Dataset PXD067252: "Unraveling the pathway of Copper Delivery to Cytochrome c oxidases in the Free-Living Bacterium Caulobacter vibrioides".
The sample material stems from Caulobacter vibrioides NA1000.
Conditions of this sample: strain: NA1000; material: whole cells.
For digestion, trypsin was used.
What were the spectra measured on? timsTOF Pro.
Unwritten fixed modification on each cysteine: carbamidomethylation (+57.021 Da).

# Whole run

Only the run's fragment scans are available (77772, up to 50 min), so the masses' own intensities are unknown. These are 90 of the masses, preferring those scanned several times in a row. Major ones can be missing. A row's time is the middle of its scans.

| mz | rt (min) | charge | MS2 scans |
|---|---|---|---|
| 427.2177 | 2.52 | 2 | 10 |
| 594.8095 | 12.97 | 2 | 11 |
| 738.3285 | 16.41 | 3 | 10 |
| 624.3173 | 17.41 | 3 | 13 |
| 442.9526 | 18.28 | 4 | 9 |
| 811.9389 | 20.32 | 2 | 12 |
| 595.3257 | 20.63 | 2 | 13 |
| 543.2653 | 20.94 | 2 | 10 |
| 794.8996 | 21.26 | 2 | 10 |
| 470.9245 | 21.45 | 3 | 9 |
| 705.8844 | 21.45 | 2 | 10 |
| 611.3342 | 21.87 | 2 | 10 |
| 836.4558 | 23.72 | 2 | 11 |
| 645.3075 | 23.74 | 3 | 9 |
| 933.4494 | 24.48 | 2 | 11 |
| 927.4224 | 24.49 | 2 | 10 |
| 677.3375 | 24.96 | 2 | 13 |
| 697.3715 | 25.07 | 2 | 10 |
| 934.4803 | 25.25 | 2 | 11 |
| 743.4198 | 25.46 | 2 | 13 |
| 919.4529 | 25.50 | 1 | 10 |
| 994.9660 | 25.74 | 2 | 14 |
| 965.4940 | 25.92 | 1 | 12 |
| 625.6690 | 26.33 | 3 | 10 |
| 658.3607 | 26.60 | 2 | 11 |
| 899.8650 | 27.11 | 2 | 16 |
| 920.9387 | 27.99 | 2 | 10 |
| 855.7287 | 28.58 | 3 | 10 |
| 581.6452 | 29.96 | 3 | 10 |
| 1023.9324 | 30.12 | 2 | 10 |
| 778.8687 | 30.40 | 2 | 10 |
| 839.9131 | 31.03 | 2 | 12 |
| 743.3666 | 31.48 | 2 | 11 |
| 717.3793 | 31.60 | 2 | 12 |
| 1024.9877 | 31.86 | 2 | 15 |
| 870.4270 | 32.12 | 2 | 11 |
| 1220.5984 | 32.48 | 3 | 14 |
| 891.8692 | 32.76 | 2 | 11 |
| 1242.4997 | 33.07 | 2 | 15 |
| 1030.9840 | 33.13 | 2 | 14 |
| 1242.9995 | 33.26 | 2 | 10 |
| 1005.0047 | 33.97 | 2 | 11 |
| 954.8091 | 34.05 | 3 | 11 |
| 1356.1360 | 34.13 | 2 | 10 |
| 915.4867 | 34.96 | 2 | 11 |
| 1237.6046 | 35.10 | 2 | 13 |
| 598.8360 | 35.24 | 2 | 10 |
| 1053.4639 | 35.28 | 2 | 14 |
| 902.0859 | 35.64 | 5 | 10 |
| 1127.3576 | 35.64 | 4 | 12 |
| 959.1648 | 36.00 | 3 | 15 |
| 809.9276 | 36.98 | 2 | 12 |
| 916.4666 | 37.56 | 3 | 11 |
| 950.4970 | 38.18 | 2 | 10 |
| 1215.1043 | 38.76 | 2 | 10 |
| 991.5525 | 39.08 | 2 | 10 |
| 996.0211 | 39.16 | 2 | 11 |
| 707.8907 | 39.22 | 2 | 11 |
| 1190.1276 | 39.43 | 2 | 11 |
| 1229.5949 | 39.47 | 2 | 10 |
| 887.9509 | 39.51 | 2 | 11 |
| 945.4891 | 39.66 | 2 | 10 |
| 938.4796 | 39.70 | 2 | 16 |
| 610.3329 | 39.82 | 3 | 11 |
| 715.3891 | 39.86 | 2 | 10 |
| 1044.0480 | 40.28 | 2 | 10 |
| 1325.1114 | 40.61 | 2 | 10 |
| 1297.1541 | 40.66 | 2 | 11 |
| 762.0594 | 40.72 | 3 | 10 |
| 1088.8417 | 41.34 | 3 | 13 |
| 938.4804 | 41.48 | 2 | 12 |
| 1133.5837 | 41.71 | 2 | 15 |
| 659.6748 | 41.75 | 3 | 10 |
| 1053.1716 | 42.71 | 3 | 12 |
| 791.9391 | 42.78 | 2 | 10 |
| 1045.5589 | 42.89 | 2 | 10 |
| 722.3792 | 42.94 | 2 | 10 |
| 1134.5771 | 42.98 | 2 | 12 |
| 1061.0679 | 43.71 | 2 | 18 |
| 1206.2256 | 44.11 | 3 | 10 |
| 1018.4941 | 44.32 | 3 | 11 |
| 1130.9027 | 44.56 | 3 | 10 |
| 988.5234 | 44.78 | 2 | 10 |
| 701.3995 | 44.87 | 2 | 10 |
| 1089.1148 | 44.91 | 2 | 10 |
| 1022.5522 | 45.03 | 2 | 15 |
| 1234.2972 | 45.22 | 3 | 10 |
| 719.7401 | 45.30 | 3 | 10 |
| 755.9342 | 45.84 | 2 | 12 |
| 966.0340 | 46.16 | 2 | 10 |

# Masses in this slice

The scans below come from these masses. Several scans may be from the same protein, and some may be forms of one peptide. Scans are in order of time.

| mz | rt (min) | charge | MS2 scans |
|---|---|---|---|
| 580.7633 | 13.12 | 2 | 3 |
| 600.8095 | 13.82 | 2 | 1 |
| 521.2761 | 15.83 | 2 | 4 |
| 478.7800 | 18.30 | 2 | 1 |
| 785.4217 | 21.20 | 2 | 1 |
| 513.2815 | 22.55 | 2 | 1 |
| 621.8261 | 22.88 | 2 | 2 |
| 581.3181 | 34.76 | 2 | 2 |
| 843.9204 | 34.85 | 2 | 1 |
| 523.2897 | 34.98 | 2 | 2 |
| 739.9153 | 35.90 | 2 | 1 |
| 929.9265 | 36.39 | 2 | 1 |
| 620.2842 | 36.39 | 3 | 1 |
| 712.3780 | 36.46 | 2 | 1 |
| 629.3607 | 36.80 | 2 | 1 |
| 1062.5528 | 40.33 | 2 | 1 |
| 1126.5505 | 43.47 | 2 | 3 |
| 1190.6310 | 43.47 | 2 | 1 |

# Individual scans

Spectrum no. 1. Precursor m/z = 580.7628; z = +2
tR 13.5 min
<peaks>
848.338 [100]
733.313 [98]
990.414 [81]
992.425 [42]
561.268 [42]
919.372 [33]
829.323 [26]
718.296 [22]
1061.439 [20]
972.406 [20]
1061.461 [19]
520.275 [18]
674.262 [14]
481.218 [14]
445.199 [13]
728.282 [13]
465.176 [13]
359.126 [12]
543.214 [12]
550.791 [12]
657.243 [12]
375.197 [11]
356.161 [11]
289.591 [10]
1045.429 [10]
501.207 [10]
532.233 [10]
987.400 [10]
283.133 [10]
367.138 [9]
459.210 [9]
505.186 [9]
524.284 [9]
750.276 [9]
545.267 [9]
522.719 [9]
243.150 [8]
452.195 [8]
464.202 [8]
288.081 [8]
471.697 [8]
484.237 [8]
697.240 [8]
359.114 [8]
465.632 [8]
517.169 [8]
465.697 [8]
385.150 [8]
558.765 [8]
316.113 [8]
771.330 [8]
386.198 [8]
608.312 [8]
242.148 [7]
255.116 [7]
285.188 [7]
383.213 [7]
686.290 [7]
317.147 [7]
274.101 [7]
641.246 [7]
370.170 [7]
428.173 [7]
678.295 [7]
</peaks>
Proposed peptides:
- VAAAN[Deamidated]GDADEAR (0.99)
Protein: HemY domain membrane protein (CCNA_00073, A0A0H3C3P8)
Annotation: 375.197 is y3, 561.268 is y5, 733.313 is y7, 848.338 is y8, 919.372 is y9, 990.414 is y10, 1061.439 is y11, 242.148 is b3, 972.406 is y10-H2O, 522.719 is y11-NH3(2+), 288.081 is int N[Deamidated]GD, 316.113 is int ADE

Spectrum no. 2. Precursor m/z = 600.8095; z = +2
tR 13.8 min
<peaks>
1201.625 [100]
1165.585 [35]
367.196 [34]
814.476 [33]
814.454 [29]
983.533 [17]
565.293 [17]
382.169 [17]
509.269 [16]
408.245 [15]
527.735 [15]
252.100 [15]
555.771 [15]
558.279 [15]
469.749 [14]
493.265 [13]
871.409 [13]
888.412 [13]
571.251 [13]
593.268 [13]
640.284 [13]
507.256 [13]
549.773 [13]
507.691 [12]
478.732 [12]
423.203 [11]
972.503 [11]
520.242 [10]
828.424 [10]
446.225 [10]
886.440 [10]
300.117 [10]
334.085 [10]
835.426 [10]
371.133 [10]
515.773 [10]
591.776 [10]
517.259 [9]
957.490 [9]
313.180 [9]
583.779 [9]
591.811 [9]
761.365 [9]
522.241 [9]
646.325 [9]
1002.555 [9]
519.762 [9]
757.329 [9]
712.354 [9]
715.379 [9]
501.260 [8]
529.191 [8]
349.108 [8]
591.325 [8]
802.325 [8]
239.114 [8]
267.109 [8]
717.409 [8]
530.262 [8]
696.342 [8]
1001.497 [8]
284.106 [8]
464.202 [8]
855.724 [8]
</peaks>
Proposed peptides:
- AQLQNHAAYGK (0.90)
Protein: TonB-dependent receptor (CCNA_00170, A0A0H3C649)
Annotation: 367.196 is y3, 509.269 is y5, 646.325 is y6, 1001.497 is y9, 501.260 is y9(2+), 565.293 is y10(2+), 871.409 is y8-NH3, 591.811 is parent-H2O(2+)

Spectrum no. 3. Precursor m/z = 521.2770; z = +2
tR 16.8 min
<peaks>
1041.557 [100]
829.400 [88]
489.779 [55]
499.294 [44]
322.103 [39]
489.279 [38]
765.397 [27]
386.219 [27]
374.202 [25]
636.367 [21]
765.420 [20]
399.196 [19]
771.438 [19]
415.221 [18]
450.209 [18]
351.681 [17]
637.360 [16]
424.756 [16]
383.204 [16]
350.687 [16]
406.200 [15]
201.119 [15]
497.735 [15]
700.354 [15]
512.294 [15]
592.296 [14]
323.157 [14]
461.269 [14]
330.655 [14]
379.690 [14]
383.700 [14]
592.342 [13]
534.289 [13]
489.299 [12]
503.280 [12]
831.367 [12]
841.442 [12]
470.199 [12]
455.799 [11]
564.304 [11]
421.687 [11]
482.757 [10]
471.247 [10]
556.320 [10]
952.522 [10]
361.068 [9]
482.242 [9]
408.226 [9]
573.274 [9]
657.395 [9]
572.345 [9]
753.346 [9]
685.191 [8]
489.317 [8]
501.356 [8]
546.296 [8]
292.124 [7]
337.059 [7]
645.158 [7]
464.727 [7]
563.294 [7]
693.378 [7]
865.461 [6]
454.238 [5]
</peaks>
Proposed peptides:
- LVEHLQM[Oxidation]R (0.98)
Protein: SMc04008-like domain-containing protein (CCNA_01566, A0A0H3C8A5)
Annotation: 450.209 is y3, 563.294 is y4, 700.354 is y5, 350.687 is y5(2+), 829.400 is y6, 592.342 is b5, 499.294 is y4-CH4SO, 765.397 is y6-CH4SO, 406.200 is y6-H2O(2+), 489.279 is parent-CH4SO(2+)

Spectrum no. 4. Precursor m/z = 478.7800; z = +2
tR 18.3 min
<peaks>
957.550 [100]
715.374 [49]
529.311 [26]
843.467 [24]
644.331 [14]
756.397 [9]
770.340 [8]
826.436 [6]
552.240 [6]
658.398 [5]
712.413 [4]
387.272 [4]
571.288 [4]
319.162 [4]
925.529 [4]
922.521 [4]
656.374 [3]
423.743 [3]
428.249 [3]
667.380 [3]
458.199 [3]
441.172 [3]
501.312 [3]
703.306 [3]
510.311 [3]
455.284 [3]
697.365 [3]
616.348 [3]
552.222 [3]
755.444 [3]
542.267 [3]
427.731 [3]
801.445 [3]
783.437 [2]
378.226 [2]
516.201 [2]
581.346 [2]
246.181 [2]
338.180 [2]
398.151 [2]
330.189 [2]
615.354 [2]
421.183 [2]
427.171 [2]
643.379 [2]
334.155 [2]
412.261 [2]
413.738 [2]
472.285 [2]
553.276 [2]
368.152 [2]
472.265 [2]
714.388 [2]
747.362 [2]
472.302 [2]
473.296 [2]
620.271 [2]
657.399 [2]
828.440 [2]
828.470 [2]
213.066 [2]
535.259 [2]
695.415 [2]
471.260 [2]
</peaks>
Proposed peptides:
- IKADGPLSR (0.99)
Protein: Translocation and assembly module TamB C-terminal domain-containing protein (CCNA_01676, A0A0H3C8I6)
Annotation: 472.285 is y4, 529.311 is y5, 644.331 is y6, 715.374 is y7, 843.467 is y8, 428.249 is b4, 695.415 is b7, 697.365 is y7-H2O, 826.436 is y8-NH3

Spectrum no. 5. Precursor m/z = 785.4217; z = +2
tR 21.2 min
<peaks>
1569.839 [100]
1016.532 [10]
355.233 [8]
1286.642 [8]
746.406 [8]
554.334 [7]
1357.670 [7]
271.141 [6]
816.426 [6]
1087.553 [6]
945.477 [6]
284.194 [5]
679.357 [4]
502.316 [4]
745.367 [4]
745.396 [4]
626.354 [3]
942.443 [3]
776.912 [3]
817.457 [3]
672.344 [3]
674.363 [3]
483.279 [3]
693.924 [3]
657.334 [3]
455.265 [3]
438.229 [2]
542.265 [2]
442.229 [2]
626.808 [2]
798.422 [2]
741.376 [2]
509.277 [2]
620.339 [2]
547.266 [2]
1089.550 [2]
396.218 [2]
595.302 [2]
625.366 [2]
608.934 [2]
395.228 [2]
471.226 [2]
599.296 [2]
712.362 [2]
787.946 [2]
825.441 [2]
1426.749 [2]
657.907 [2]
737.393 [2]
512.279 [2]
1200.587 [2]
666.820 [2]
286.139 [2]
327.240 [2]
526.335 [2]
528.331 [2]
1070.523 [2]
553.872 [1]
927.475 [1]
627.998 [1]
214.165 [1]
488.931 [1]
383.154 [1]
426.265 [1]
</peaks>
Proposed peptides:
- VLAAQAAEAAGDRGAAK (0.99)
Protein: HemY domain membrane protein (CCNA_00073, A0A0H3C3P8)
Annotation: 502.316 is y5, 674.363 is y7, 745.396 is y8, 816.426 is y9, 945.477 is y10, 1016.532 is y11, 1087.553 is y12, 1286.642 is y14, 1357.670 is y15, 679.357 is y15(2+), 284.194 is b3, 355.233 is b4, 554.334 is b6, 625.366 is b7, 825.441 is b9, 712.362 is b16(2+), 657.334 is y7-NH3, 798.422 is y9-H2O, 927.475 is y10-H2O, 1070.523 is y12-NH3, 599.296 is y13-H2O(2+), 737.393 is b8-NH3, 327.240 is a4, 526.335 is a6, 776.912 is parent-NH3(2+), 1569.839 is parent, 271.141 is int AAQ

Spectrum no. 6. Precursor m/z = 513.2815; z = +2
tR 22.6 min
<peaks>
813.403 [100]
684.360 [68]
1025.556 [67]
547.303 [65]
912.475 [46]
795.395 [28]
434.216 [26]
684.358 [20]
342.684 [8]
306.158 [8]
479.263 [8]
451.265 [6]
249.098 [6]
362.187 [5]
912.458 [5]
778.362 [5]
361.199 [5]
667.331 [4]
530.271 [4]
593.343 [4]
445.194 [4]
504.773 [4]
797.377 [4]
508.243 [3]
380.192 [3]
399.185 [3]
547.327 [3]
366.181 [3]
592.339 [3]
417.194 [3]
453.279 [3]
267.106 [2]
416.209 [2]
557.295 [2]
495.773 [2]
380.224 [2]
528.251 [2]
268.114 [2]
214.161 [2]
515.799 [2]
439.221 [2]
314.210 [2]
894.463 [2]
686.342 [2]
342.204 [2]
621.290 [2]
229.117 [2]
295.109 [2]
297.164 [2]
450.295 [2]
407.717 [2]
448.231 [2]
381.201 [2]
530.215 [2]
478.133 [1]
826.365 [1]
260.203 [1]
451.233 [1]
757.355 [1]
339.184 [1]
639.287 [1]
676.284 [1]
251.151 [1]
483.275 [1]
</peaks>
Against scan 3, this peptide measures about 15.99 Da lighter. Recurring here: scan 3's b5. Moved by the same mass, divided by the ion's charge: scan 3's y3 to 434.216, y4 to 547.303, y5 to 684.360, y5(2+) to 342.684, y6 to 813.403.
Proposed peptides:
- LVEHLQMR (0.99)
Protein: SMc04008-like domain-containing protein (CCNA_01566, A0A0H3C8A5)
Annotation: 306.158 is y2, 434.216 is y3, 547.303 is y4, 684.360 is y5, 342.684 is y5(2+), 813.403 is y6, 912.475 is y7, 342.204 is b3, 479.263 is b4, 592.339 is b5, 416.209 is y3-H2O, 417.194 is y3-NH3, 530.271 is y4-NH3, 667.331 is y5-NH3, 795.395 is y6-H2O, 894.463 is y7-H2O, 448.231 is y7-NH3(2+), 314.210 is a3, 451.265 is a4, 504.773 is parent-NH3(2+), 1025.556 is parent, 229.117 is int VE, 251.151 is int HL, 380.192 is int EHL

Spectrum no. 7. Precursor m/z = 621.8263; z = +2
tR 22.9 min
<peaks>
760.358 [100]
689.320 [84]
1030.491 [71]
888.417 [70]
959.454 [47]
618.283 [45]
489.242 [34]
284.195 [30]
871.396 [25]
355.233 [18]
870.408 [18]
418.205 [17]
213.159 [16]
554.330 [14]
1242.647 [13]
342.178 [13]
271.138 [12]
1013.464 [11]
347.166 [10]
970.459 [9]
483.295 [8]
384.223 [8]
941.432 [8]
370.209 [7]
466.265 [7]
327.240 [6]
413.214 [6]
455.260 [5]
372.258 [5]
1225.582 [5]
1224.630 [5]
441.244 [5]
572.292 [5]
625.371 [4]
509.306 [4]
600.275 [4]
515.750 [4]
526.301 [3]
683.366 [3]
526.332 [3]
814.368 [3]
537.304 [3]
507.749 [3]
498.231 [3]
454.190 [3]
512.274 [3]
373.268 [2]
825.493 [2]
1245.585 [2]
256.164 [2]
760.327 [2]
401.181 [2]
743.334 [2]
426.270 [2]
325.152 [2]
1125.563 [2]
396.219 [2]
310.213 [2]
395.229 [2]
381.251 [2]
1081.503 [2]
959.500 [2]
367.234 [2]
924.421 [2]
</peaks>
Against scan 5, the neutral mass is about 327.19 Da lighter. Shared peaks include that scan's b3, b4, b6 and b7. Moved by the same mass: scan 5's y7 to 347.166 (y3 here), y8 to 418.205 (y4 here), y9 to 489.242 (y5 here), y10 to 618.283 (y6 here), y12 to 760.358 (y8 here).
Proposed peptides:
- VLAAQAAEAAGDR (0.99)
Protein: HemY domain membrane protein (CCNA_00073, A0A0H3C3P8)
Annotation: 347.166 is y3, 418.205 is y4, 489.242 is y5, 618.283 is y6, 689.320 is y7, 760.358 is y8, 888.417 is y9, 959.454 is y10, 1030.491 is y11, 515.750 is y11(2+), 572.292 is y12(2+), 213.159 is b2, 284.195 is b3, 355.233 is b4, 483.295 is b5, 554.330 is b6, 625.371 is b7, 401.181 is y4-NH3, 600.275 is y6-H2O, 743.334 is y8-NH3, 870.408 is y9-H2O, 871.396 is y9-NH3, 1013.464 is y11-NH3, 1125.563 is y12-H2O, 466.265 is b5-NH3, 537.304 is b6-NH3, 327.240 is a4, 526.332 is a6, 1242.647 is parent, 256.164 is int LAA, 271.138 is int AAQ, 342.178 is int AAQA, 384.223 is int LAAQ

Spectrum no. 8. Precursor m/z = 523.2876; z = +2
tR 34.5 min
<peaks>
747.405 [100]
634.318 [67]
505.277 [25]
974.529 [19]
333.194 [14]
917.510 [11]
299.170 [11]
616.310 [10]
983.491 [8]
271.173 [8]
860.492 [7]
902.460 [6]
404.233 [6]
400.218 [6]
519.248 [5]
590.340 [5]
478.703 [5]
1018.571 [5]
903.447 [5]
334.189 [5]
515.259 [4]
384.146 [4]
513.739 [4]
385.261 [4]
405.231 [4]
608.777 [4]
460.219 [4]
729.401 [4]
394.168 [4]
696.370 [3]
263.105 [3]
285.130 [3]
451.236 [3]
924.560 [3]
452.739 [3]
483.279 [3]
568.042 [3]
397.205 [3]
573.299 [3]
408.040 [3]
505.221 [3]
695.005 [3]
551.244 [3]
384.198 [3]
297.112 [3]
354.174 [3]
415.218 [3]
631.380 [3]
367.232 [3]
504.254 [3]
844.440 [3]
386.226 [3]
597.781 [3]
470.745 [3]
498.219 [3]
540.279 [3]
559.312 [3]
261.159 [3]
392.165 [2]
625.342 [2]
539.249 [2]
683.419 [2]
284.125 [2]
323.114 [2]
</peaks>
Proposed peptides:
- AGGLIETAWK (0.99)
Protein: HemY domain membrane protein (CCNA_00073, A0A0H3C3P8)
Annotation: 333.194 is y2, 404.233 is y3, 505.277 is y4, 634.318 is y5, 747.405 is y6, 860.492 is y7, 917.510 is y8, 974.529 is y9, 299.170 is b4, 616.310 is y5-H2O, 729.401 is y6-H2O, 415.218 is int IETA

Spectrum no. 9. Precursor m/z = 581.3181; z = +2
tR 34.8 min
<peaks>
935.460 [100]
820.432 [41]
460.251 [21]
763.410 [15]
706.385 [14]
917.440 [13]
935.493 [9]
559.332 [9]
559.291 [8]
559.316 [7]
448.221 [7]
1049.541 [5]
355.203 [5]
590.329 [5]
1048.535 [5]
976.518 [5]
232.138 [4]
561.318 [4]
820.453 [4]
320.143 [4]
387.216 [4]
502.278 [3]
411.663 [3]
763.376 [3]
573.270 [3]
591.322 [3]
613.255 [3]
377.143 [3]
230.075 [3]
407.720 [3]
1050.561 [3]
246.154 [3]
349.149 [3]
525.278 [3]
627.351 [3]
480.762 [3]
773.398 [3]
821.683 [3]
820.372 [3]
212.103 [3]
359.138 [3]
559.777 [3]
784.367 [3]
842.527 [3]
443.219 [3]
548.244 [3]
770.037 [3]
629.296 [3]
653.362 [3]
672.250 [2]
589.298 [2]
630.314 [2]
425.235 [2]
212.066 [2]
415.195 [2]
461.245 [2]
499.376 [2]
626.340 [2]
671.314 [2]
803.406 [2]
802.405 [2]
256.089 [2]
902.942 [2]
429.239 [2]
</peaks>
Proposed peptides:
- LIDGGFVVEGR (0.99)
Protein: Translocation and assembly module TamB C-terminal domain-containing protein (CCNA_01676, A0A0H3C8I6)
Annotation: 232.138 is y2, 460.251 is y4, 559.316 is y5, 706.385 is y6, 763.410 is y7, 820.432 is y8, 935.460 is y9, 1048.535 is y10, 443.219 is y4-NH3, 802.405 is y8-H2O, 803.406 is y8-NH3, 917.440 is y9-H2O, 230.075 is int DGG, 377.143 is int DGGF, 1049.541 is y10 M+1

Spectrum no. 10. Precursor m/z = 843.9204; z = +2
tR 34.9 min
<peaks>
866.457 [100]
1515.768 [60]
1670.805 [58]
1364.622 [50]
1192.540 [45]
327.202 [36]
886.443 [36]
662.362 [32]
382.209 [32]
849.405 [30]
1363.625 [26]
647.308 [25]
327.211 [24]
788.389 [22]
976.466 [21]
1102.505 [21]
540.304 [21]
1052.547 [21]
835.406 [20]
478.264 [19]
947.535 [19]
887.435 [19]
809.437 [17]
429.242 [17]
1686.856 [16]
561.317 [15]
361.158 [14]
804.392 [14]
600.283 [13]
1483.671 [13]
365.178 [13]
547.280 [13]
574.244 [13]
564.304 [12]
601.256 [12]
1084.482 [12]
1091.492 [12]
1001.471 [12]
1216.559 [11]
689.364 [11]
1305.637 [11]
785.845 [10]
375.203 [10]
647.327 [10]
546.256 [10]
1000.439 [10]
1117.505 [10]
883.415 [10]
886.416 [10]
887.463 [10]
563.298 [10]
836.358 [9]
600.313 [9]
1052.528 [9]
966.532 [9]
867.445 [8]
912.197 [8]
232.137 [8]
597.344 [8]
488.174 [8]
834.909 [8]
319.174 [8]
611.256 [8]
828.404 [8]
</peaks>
Proposed peptides:
- GNPLLTDSELTNAEGR (0.99)
Protein: TonB-dependent receptor (CCNA_00170, A0A0H3C649)
Annotation: 232.137 is y2, 546.256 is y5, 647.308 is y6, 976.466 is y9, 1091.492 is y10, 1192.540 is y11, 1305.637 is y12, 1515.768 is y14, 382.209 is b4, 365.178 is b4-NH3, 478.264 is b5-NH3, 834.909 is parent-H2O(2+), 835.406 is parent-NH3(2+), 540.304 is int PLLTD

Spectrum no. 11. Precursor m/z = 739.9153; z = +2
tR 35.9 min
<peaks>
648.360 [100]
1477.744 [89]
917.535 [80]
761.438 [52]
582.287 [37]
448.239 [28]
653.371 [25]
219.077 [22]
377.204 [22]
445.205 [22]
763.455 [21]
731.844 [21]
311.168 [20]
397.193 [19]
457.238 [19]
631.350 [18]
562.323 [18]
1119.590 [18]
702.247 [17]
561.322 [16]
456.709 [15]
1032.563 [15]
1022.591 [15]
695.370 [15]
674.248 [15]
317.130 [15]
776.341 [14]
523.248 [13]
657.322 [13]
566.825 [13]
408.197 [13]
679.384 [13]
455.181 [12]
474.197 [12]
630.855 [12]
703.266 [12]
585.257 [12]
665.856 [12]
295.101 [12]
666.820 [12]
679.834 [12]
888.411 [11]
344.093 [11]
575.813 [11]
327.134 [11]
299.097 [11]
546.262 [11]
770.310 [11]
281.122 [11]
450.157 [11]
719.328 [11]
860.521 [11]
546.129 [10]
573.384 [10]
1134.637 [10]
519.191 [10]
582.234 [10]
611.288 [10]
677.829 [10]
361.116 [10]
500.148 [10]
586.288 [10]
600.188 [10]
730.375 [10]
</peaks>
Proposed peptides:
- LSQQTLLINYASK (0.90)
Protein: TonB-dependent receptor (CCNA_00170, A0A0H3C649)
Annotation: 582.287 is y5, 695.370 is y6, 1022.591 is y9, 457.238 is b4, 566.825 is y10-H2O(2+), 630.855 is y11-H2O(2+), 631.350 is y11-NH3(2+), 311.168 is b3-H2O, 653.371 is b6-H2O
Probably mixed in: DMNSDGVISLAETK (2+, m/z 740.35): 361.116 is b3, 377.204 is y3, 448.239 is y4, 561.322 is y5, 648.360 is y6, 761.438 is y7, 917.535 is y9, 1032.563 is y10, 1119.590 is y11

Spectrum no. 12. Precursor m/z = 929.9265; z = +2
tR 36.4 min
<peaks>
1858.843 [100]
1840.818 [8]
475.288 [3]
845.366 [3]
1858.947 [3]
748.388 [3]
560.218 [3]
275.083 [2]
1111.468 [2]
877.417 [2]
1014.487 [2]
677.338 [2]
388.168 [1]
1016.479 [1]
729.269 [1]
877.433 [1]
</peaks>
Proposed peptides:
- NCLGDWVHEASDGAISK (0.99)
Protein: SMc04008-like domain-containing protein (CCNA_01566, A0A0H3C8A5)
Annotation: 475.288 is y5, 748.388 is y8, 877.433 is y9, 1014.487 is y10, 275.083 is b2, 388.168 is b3, 560.218 is b5, 845.366 is b7, 1111.468 is b9, 729.269 is b6-NH3, 1858.843 is parent

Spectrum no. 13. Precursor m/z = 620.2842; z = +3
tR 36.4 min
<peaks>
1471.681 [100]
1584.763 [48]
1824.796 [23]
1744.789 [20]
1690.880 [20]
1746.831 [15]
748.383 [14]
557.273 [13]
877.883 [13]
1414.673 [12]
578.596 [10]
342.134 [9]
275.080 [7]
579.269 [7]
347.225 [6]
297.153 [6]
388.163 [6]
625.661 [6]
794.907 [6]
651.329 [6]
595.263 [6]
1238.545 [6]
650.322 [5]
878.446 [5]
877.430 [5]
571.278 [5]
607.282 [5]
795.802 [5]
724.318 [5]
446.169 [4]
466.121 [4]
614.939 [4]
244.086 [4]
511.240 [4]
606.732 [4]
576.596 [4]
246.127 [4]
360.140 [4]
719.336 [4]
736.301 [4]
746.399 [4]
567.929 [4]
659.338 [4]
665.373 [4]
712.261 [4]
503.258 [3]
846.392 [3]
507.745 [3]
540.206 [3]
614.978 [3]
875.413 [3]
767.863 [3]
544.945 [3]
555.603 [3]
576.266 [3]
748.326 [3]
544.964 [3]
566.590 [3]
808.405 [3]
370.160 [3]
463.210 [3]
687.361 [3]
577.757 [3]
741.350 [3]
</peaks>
The same neutral mass as scan 12, in a different charge state and at about the same time. Recurring here: scan 12's b2, b3, y8 and y9.
Proposed peptides:
- NCLGDWVHEASDGAISK (0.99)
Protein: SMc04008-like domain-containing protein (CCNA_01566, A0A0H3C8A5)
Annotation: 347.225 is y3, 748.383 is y8, 877.430 is y9, 507.745 is y10(2+), 557.273 is y11(2+), 650.322 is y12(2+), 1414.673 is y13, 1471.681 is y14, 1584.763 is y15, 1744.789 is y16, 275.080 is b2, 388.163 is b3, 659.338 is y7-H2O, 370.160 is b3-H2O, 446.169 is int CLGD

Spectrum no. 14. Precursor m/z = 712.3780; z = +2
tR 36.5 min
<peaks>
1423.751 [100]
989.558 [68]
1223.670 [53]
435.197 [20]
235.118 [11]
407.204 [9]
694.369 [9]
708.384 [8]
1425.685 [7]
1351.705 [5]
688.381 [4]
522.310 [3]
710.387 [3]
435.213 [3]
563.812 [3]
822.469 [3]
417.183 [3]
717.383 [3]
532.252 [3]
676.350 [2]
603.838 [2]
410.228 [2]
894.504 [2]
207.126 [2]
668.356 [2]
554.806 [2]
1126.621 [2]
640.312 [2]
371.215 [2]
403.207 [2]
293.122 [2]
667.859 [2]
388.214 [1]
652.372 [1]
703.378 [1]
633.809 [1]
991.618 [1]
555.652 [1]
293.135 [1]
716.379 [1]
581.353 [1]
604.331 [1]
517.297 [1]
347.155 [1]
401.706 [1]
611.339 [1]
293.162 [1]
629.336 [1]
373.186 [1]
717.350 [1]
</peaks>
Proposed peptides:
- AEPHPALWLAYR (0.99)
Protein: HemY domain membrane protein (CCNA_00073, A0A0H3C3P8)
Annotation: 708.384 is y5, 989.558 is y8, 1126.621 is y9, 563.812 is y9(2+), 1223.670 is y10, 435.197 is b4, 532.252 is b5, 716.379 is b7, 667.859 is y11-H2O(2+), 407.204 is a4, 688.381 is a7, 703.378 is parent-H2O(2+), 1423.751 is parent, 207.126 is int PH-CO, 235.118 is int PH, 403.207 is int PHPA, 668.356 is y11-H2O(2+) M+1

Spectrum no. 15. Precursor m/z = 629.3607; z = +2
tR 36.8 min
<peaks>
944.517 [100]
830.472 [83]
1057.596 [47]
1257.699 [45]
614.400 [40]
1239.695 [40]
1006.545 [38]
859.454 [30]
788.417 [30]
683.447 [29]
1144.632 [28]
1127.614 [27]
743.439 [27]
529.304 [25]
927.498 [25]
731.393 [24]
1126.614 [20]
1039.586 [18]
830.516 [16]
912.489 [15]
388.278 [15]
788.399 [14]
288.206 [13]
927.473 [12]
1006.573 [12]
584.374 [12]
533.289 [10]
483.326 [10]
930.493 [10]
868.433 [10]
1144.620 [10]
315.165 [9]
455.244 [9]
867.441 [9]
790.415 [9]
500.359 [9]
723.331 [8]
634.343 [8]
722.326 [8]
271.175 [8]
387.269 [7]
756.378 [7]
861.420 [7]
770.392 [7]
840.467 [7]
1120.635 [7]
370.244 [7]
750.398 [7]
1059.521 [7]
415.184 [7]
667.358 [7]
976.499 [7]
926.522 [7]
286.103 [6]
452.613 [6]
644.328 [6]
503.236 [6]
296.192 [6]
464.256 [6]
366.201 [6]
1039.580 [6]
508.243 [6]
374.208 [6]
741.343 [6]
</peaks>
Proposed peptides:
- ISLNSENLVLR (0.99)
Protein: Translocation and assembly module TamB C-terminal domain-containing protein (CCNA_01676, A0A0H3C8I6)
Annotation: 288.206 is y2, 387.269 is y3, 500.359 is y4, 614.400 is y5, 743.439 is y6, 830.472 is y7, 944.517 is y8, 1057.596 is y9, 529.304 is y9(2+), 1144.632 is y10, 644.328 is b6, 271.175 is y2-NH3, 370.244 is y3-NH3, 483.326 is y4-NH3, 926.522 is y8-H2O, 927.498 is y8-NH3, 464.256 is y8-NH3(2+), 1039.586 is y9-H2O, 1126.614 is y10-H2O, 1127.614 is y10-NH3, 296.192 is b3-H2O, 741.343 is b7-NH3, 315.165 is int SLN
Probably mixed in: KQLLTVFEAAGPTSEVAK (3+, m/z 630.35): 533.289 is y5, 584.374 is b5, 634.343 is y6, 683.447 is b6, 731.393 is y7, 788.417 is y8, 830.516 is b7, 859.454 is y9, 930.493 is y10

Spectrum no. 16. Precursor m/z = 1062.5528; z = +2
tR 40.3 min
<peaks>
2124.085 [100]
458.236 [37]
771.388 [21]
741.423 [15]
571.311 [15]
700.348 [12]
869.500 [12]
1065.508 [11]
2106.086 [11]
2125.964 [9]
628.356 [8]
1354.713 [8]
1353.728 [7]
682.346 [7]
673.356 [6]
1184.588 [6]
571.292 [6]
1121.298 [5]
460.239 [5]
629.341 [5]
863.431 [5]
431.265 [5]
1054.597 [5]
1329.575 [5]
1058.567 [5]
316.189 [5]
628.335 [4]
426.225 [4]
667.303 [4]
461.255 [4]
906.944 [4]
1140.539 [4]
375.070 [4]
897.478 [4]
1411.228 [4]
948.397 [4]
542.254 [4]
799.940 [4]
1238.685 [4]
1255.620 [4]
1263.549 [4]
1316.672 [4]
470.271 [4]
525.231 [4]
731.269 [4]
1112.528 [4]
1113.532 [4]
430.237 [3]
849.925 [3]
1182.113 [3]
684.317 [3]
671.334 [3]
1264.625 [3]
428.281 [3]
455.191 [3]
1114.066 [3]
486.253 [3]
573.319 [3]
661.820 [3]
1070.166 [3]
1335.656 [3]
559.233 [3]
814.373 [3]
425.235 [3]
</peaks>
Proposed peptides:
- LVADATEAN[Deamidated]GGAIAGALGLPADR (0.85)
- another sequence or form (0.15)
Protein: Translocation and assembly module TamB C-terminal domain-containing protein (CCNA_01676, A0A0H3C8I6)
Annotation: 458.236 is y4, 628.335 is y6, 741.423 is y7, 869.500 is y9, 1238.685 is y14, 1353.728 is y15, 863.431 is y19(2+), 571.311 is b6, 700.348 is b7, 771.388 is b8, 1184.588 is b13, 1255.620 is b14, 682.346 is b7-H2O, 2124.085 is parent

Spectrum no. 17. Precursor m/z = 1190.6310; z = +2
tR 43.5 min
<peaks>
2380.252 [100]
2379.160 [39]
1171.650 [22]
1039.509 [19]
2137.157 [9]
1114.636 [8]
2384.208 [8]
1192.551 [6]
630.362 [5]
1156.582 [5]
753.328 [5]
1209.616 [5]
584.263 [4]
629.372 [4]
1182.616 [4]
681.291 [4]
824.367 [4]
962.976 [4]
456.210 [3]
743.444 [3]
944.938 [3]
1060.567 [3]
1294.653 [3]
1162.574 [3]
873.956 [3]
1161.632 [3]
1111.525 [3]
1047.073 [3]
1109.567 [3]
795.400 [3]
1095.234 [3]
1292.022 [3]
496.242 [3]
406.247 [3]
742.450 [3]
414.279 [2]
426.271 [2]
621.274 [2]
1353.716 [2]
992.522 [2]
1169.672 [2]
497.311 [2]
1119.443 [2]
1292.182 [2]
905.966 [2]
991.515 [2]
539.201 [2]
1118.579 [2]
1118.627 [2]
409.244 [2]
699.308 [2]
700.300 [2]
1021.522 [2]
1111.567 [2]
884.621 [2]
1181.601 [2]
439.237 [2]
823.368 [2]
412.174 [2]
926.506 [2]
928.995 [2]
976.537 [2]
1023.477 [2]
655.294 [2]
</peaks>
Proposed peptides:
- DGAPATADLQVAVGPGAFLPQGTVK (0.90)
Protein: Translocation and assembly module TamB C-terminal domain-containing protein (CCNA_01676, A0A0H3C8I6)
Annotation: 629.372 is y6, 742.450 is y7, 1114.636 is y11, 1171.650 is y12, 2137.157 is y22, 584.263 is b7, 699.308 is b8, 1039.509 is b11, 1209.616 is b13, 976.537 is y20-NH3(2+), 1060.567 is y22-NH3(2+), 681.291 is b8-H2O, 1181.601 is parent-H2O(2+), 2380.252 is parent, 456.210 is int PATAD

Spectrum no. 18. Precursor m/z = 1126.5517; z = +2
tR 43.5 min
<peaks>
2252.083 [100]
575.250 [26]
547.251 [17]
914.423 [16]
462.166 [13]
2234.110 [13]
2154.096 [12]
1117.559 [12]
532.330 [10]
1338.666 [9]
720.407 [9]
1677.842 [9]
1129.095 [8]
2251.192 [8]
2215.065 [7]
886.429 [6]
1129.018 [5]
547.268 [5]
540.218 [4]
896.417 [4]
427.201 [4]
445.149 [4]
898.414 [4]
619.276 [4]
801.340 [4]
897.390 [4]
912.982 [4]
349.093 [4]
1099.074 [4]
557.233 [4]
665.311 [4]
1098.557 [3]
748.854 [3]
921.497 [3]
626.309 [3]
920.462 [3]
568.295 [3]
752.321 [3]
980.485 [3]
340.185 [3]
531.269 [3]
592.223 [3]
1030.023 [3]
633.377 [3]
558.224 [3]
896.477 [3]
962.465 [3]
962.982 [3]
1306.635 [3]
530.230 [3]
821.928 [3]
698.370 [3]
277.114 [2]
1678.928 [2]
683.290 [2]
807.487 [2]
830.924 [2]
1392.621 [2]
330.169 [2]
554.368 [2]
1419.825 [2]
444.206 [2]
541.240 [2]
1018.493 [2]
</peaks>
Proposed peptides:
- TMNDLPELPSAYAESTPFIR (0.90)
Protein: HemY domain membrane protein (CCNA_00073, A0A0H3C3P8)
Annotation: 532.330 is y4, 633.377 is y5, 720.407 is y6, 1338.666 is y12, 1677.842 is y15, 462.166 is b4, 575.250 is b5, 801.340 is b7, 914.423 is b8, 830.924 is y15-NH3(2+), 557.233 is b5-H2O, 558.224 is b5-NH3, 896.417 is b8-H2O, 897.390 is b8-NH3, 547.251 is a5, 886.429 is a8, 1117.559 is parent-H2O(2+), 2252.083 is parent, 340.185 is int LPE, 619.276 is int PSAYAE

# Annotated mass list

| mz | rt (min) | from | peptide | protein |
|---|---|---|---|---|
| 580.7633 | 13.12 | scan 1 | VAAAN[Deamidated]GDADEAR | HemY domain membrane protein (A0A0H3C3P8) |
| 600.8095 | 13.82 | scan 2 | AQLQNHAAYGK | TonB-dependent receptor (A0A0H3C649) |
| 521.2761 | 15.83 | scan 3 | LVEHLQM[Oxidation]R | SMc04008-like domain-containing protein (A0A0H3C8A5) |
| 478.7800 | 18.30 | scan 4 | IKADGPLSR | Translocation and assembly module TamB C-terminal domain-containing protein (A0A0H3C8I6) |
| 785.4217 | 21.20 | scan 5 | VLAAQAAEAAGDRGAAK | HemY domain membrane protein (A0A0H3C3P8) |
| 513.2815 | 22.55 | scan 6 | LVEHLQMR | SMc04008-like domain-containing protein (A0A0H3C8A5) |
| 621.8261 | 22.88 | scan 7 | VLAAQAAEAAGDR | HemY domain membrane protein (A0A0H3C3P8) |
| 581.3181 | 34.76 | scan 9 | LIDGGFVVEGR | Translocation and assembly module TamB C-terminal domain-containing protein (A0A0H3C8I6) |
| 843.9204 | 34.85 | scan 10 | GNPLLTDSELTNAEGR | TonB-dependent receptor (A0A0H3C649) |
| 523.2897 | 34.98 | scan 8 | AGGLIETAWK | HemY domain membrane protein (A0A0H3C3P8) |
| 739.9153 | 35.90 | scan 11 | LSQQTLLINYASK | TonB-dependent receptor (A0A0H3C649) |
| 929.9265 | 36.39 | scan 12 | NCLGDWVHEASDGAISK | SMc04008-like domain-containing protein (A0A0H3C8A5) |
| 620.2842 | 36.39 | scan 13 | NCLGDWVHEASDGAISK | SMc04008-like domain-containing protein (A0A0H3C8A5) |
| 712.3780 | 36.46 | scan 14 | AEPHPALWLAYR | HemY domain membrane protein (A0A0H3C3P8) |
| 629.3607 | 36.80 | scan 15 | ISLNSENLVLR | Translocation and assembly module TamB C-terminal domain-containing protein (A0A0H3C8I6) |
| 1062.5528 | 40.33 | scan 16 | LVADATEAN[Deamidated]GGAIAGALGLPADR | Translocation and assembly module TamB C-terminal domain-containing protein (A0A0H3C8I6) |
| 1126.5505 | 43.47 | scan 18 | TMNDLPELPSAYAESTPFIR | HemY domain membrane protein (A0A0H3C3P8) |
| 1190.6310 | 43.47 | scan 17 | DGAPATADLQVAVGPGAFLPQGTVK | Translocation and assembly module TamB C-terminal domain-containing protein (A0A0H3C8I6) |

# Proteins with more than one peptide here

- Scans 1, 5, 7, 8, 14 and 18: 6 peptides of HemY domain membrane protein (CCNA_00073, A0A0H3C3P8). These scans cover residues 123-139, 285-306, 374-385 and 441-460 of its 511 residues.
- Scans 2, 10 and 11: 3 peptides of TonB-dependent receptor (CCNA_00170, A0A0H3C649). These scans cover residues 542-552, 647-662 and 794-806 of its 888 residues.
- Scans 3, 6, 12 and 13: 2 peptides of SMc04008-like domain-containing protein (CCNA_01566, A0A0H3C8A5). These scans cover residues 17-24 and 41-57 of its 103 residues.
- Scans 4, 9, 15, 16 and 17: 5 peptides of Translocation and assembly module TamB C-terminal domain-containing protein (CCNA_01676, A0A0H3C8I6). These scans cover residues 203-225, 309-319, 365-375, 689-713 and 750-758 of its 1373 residues.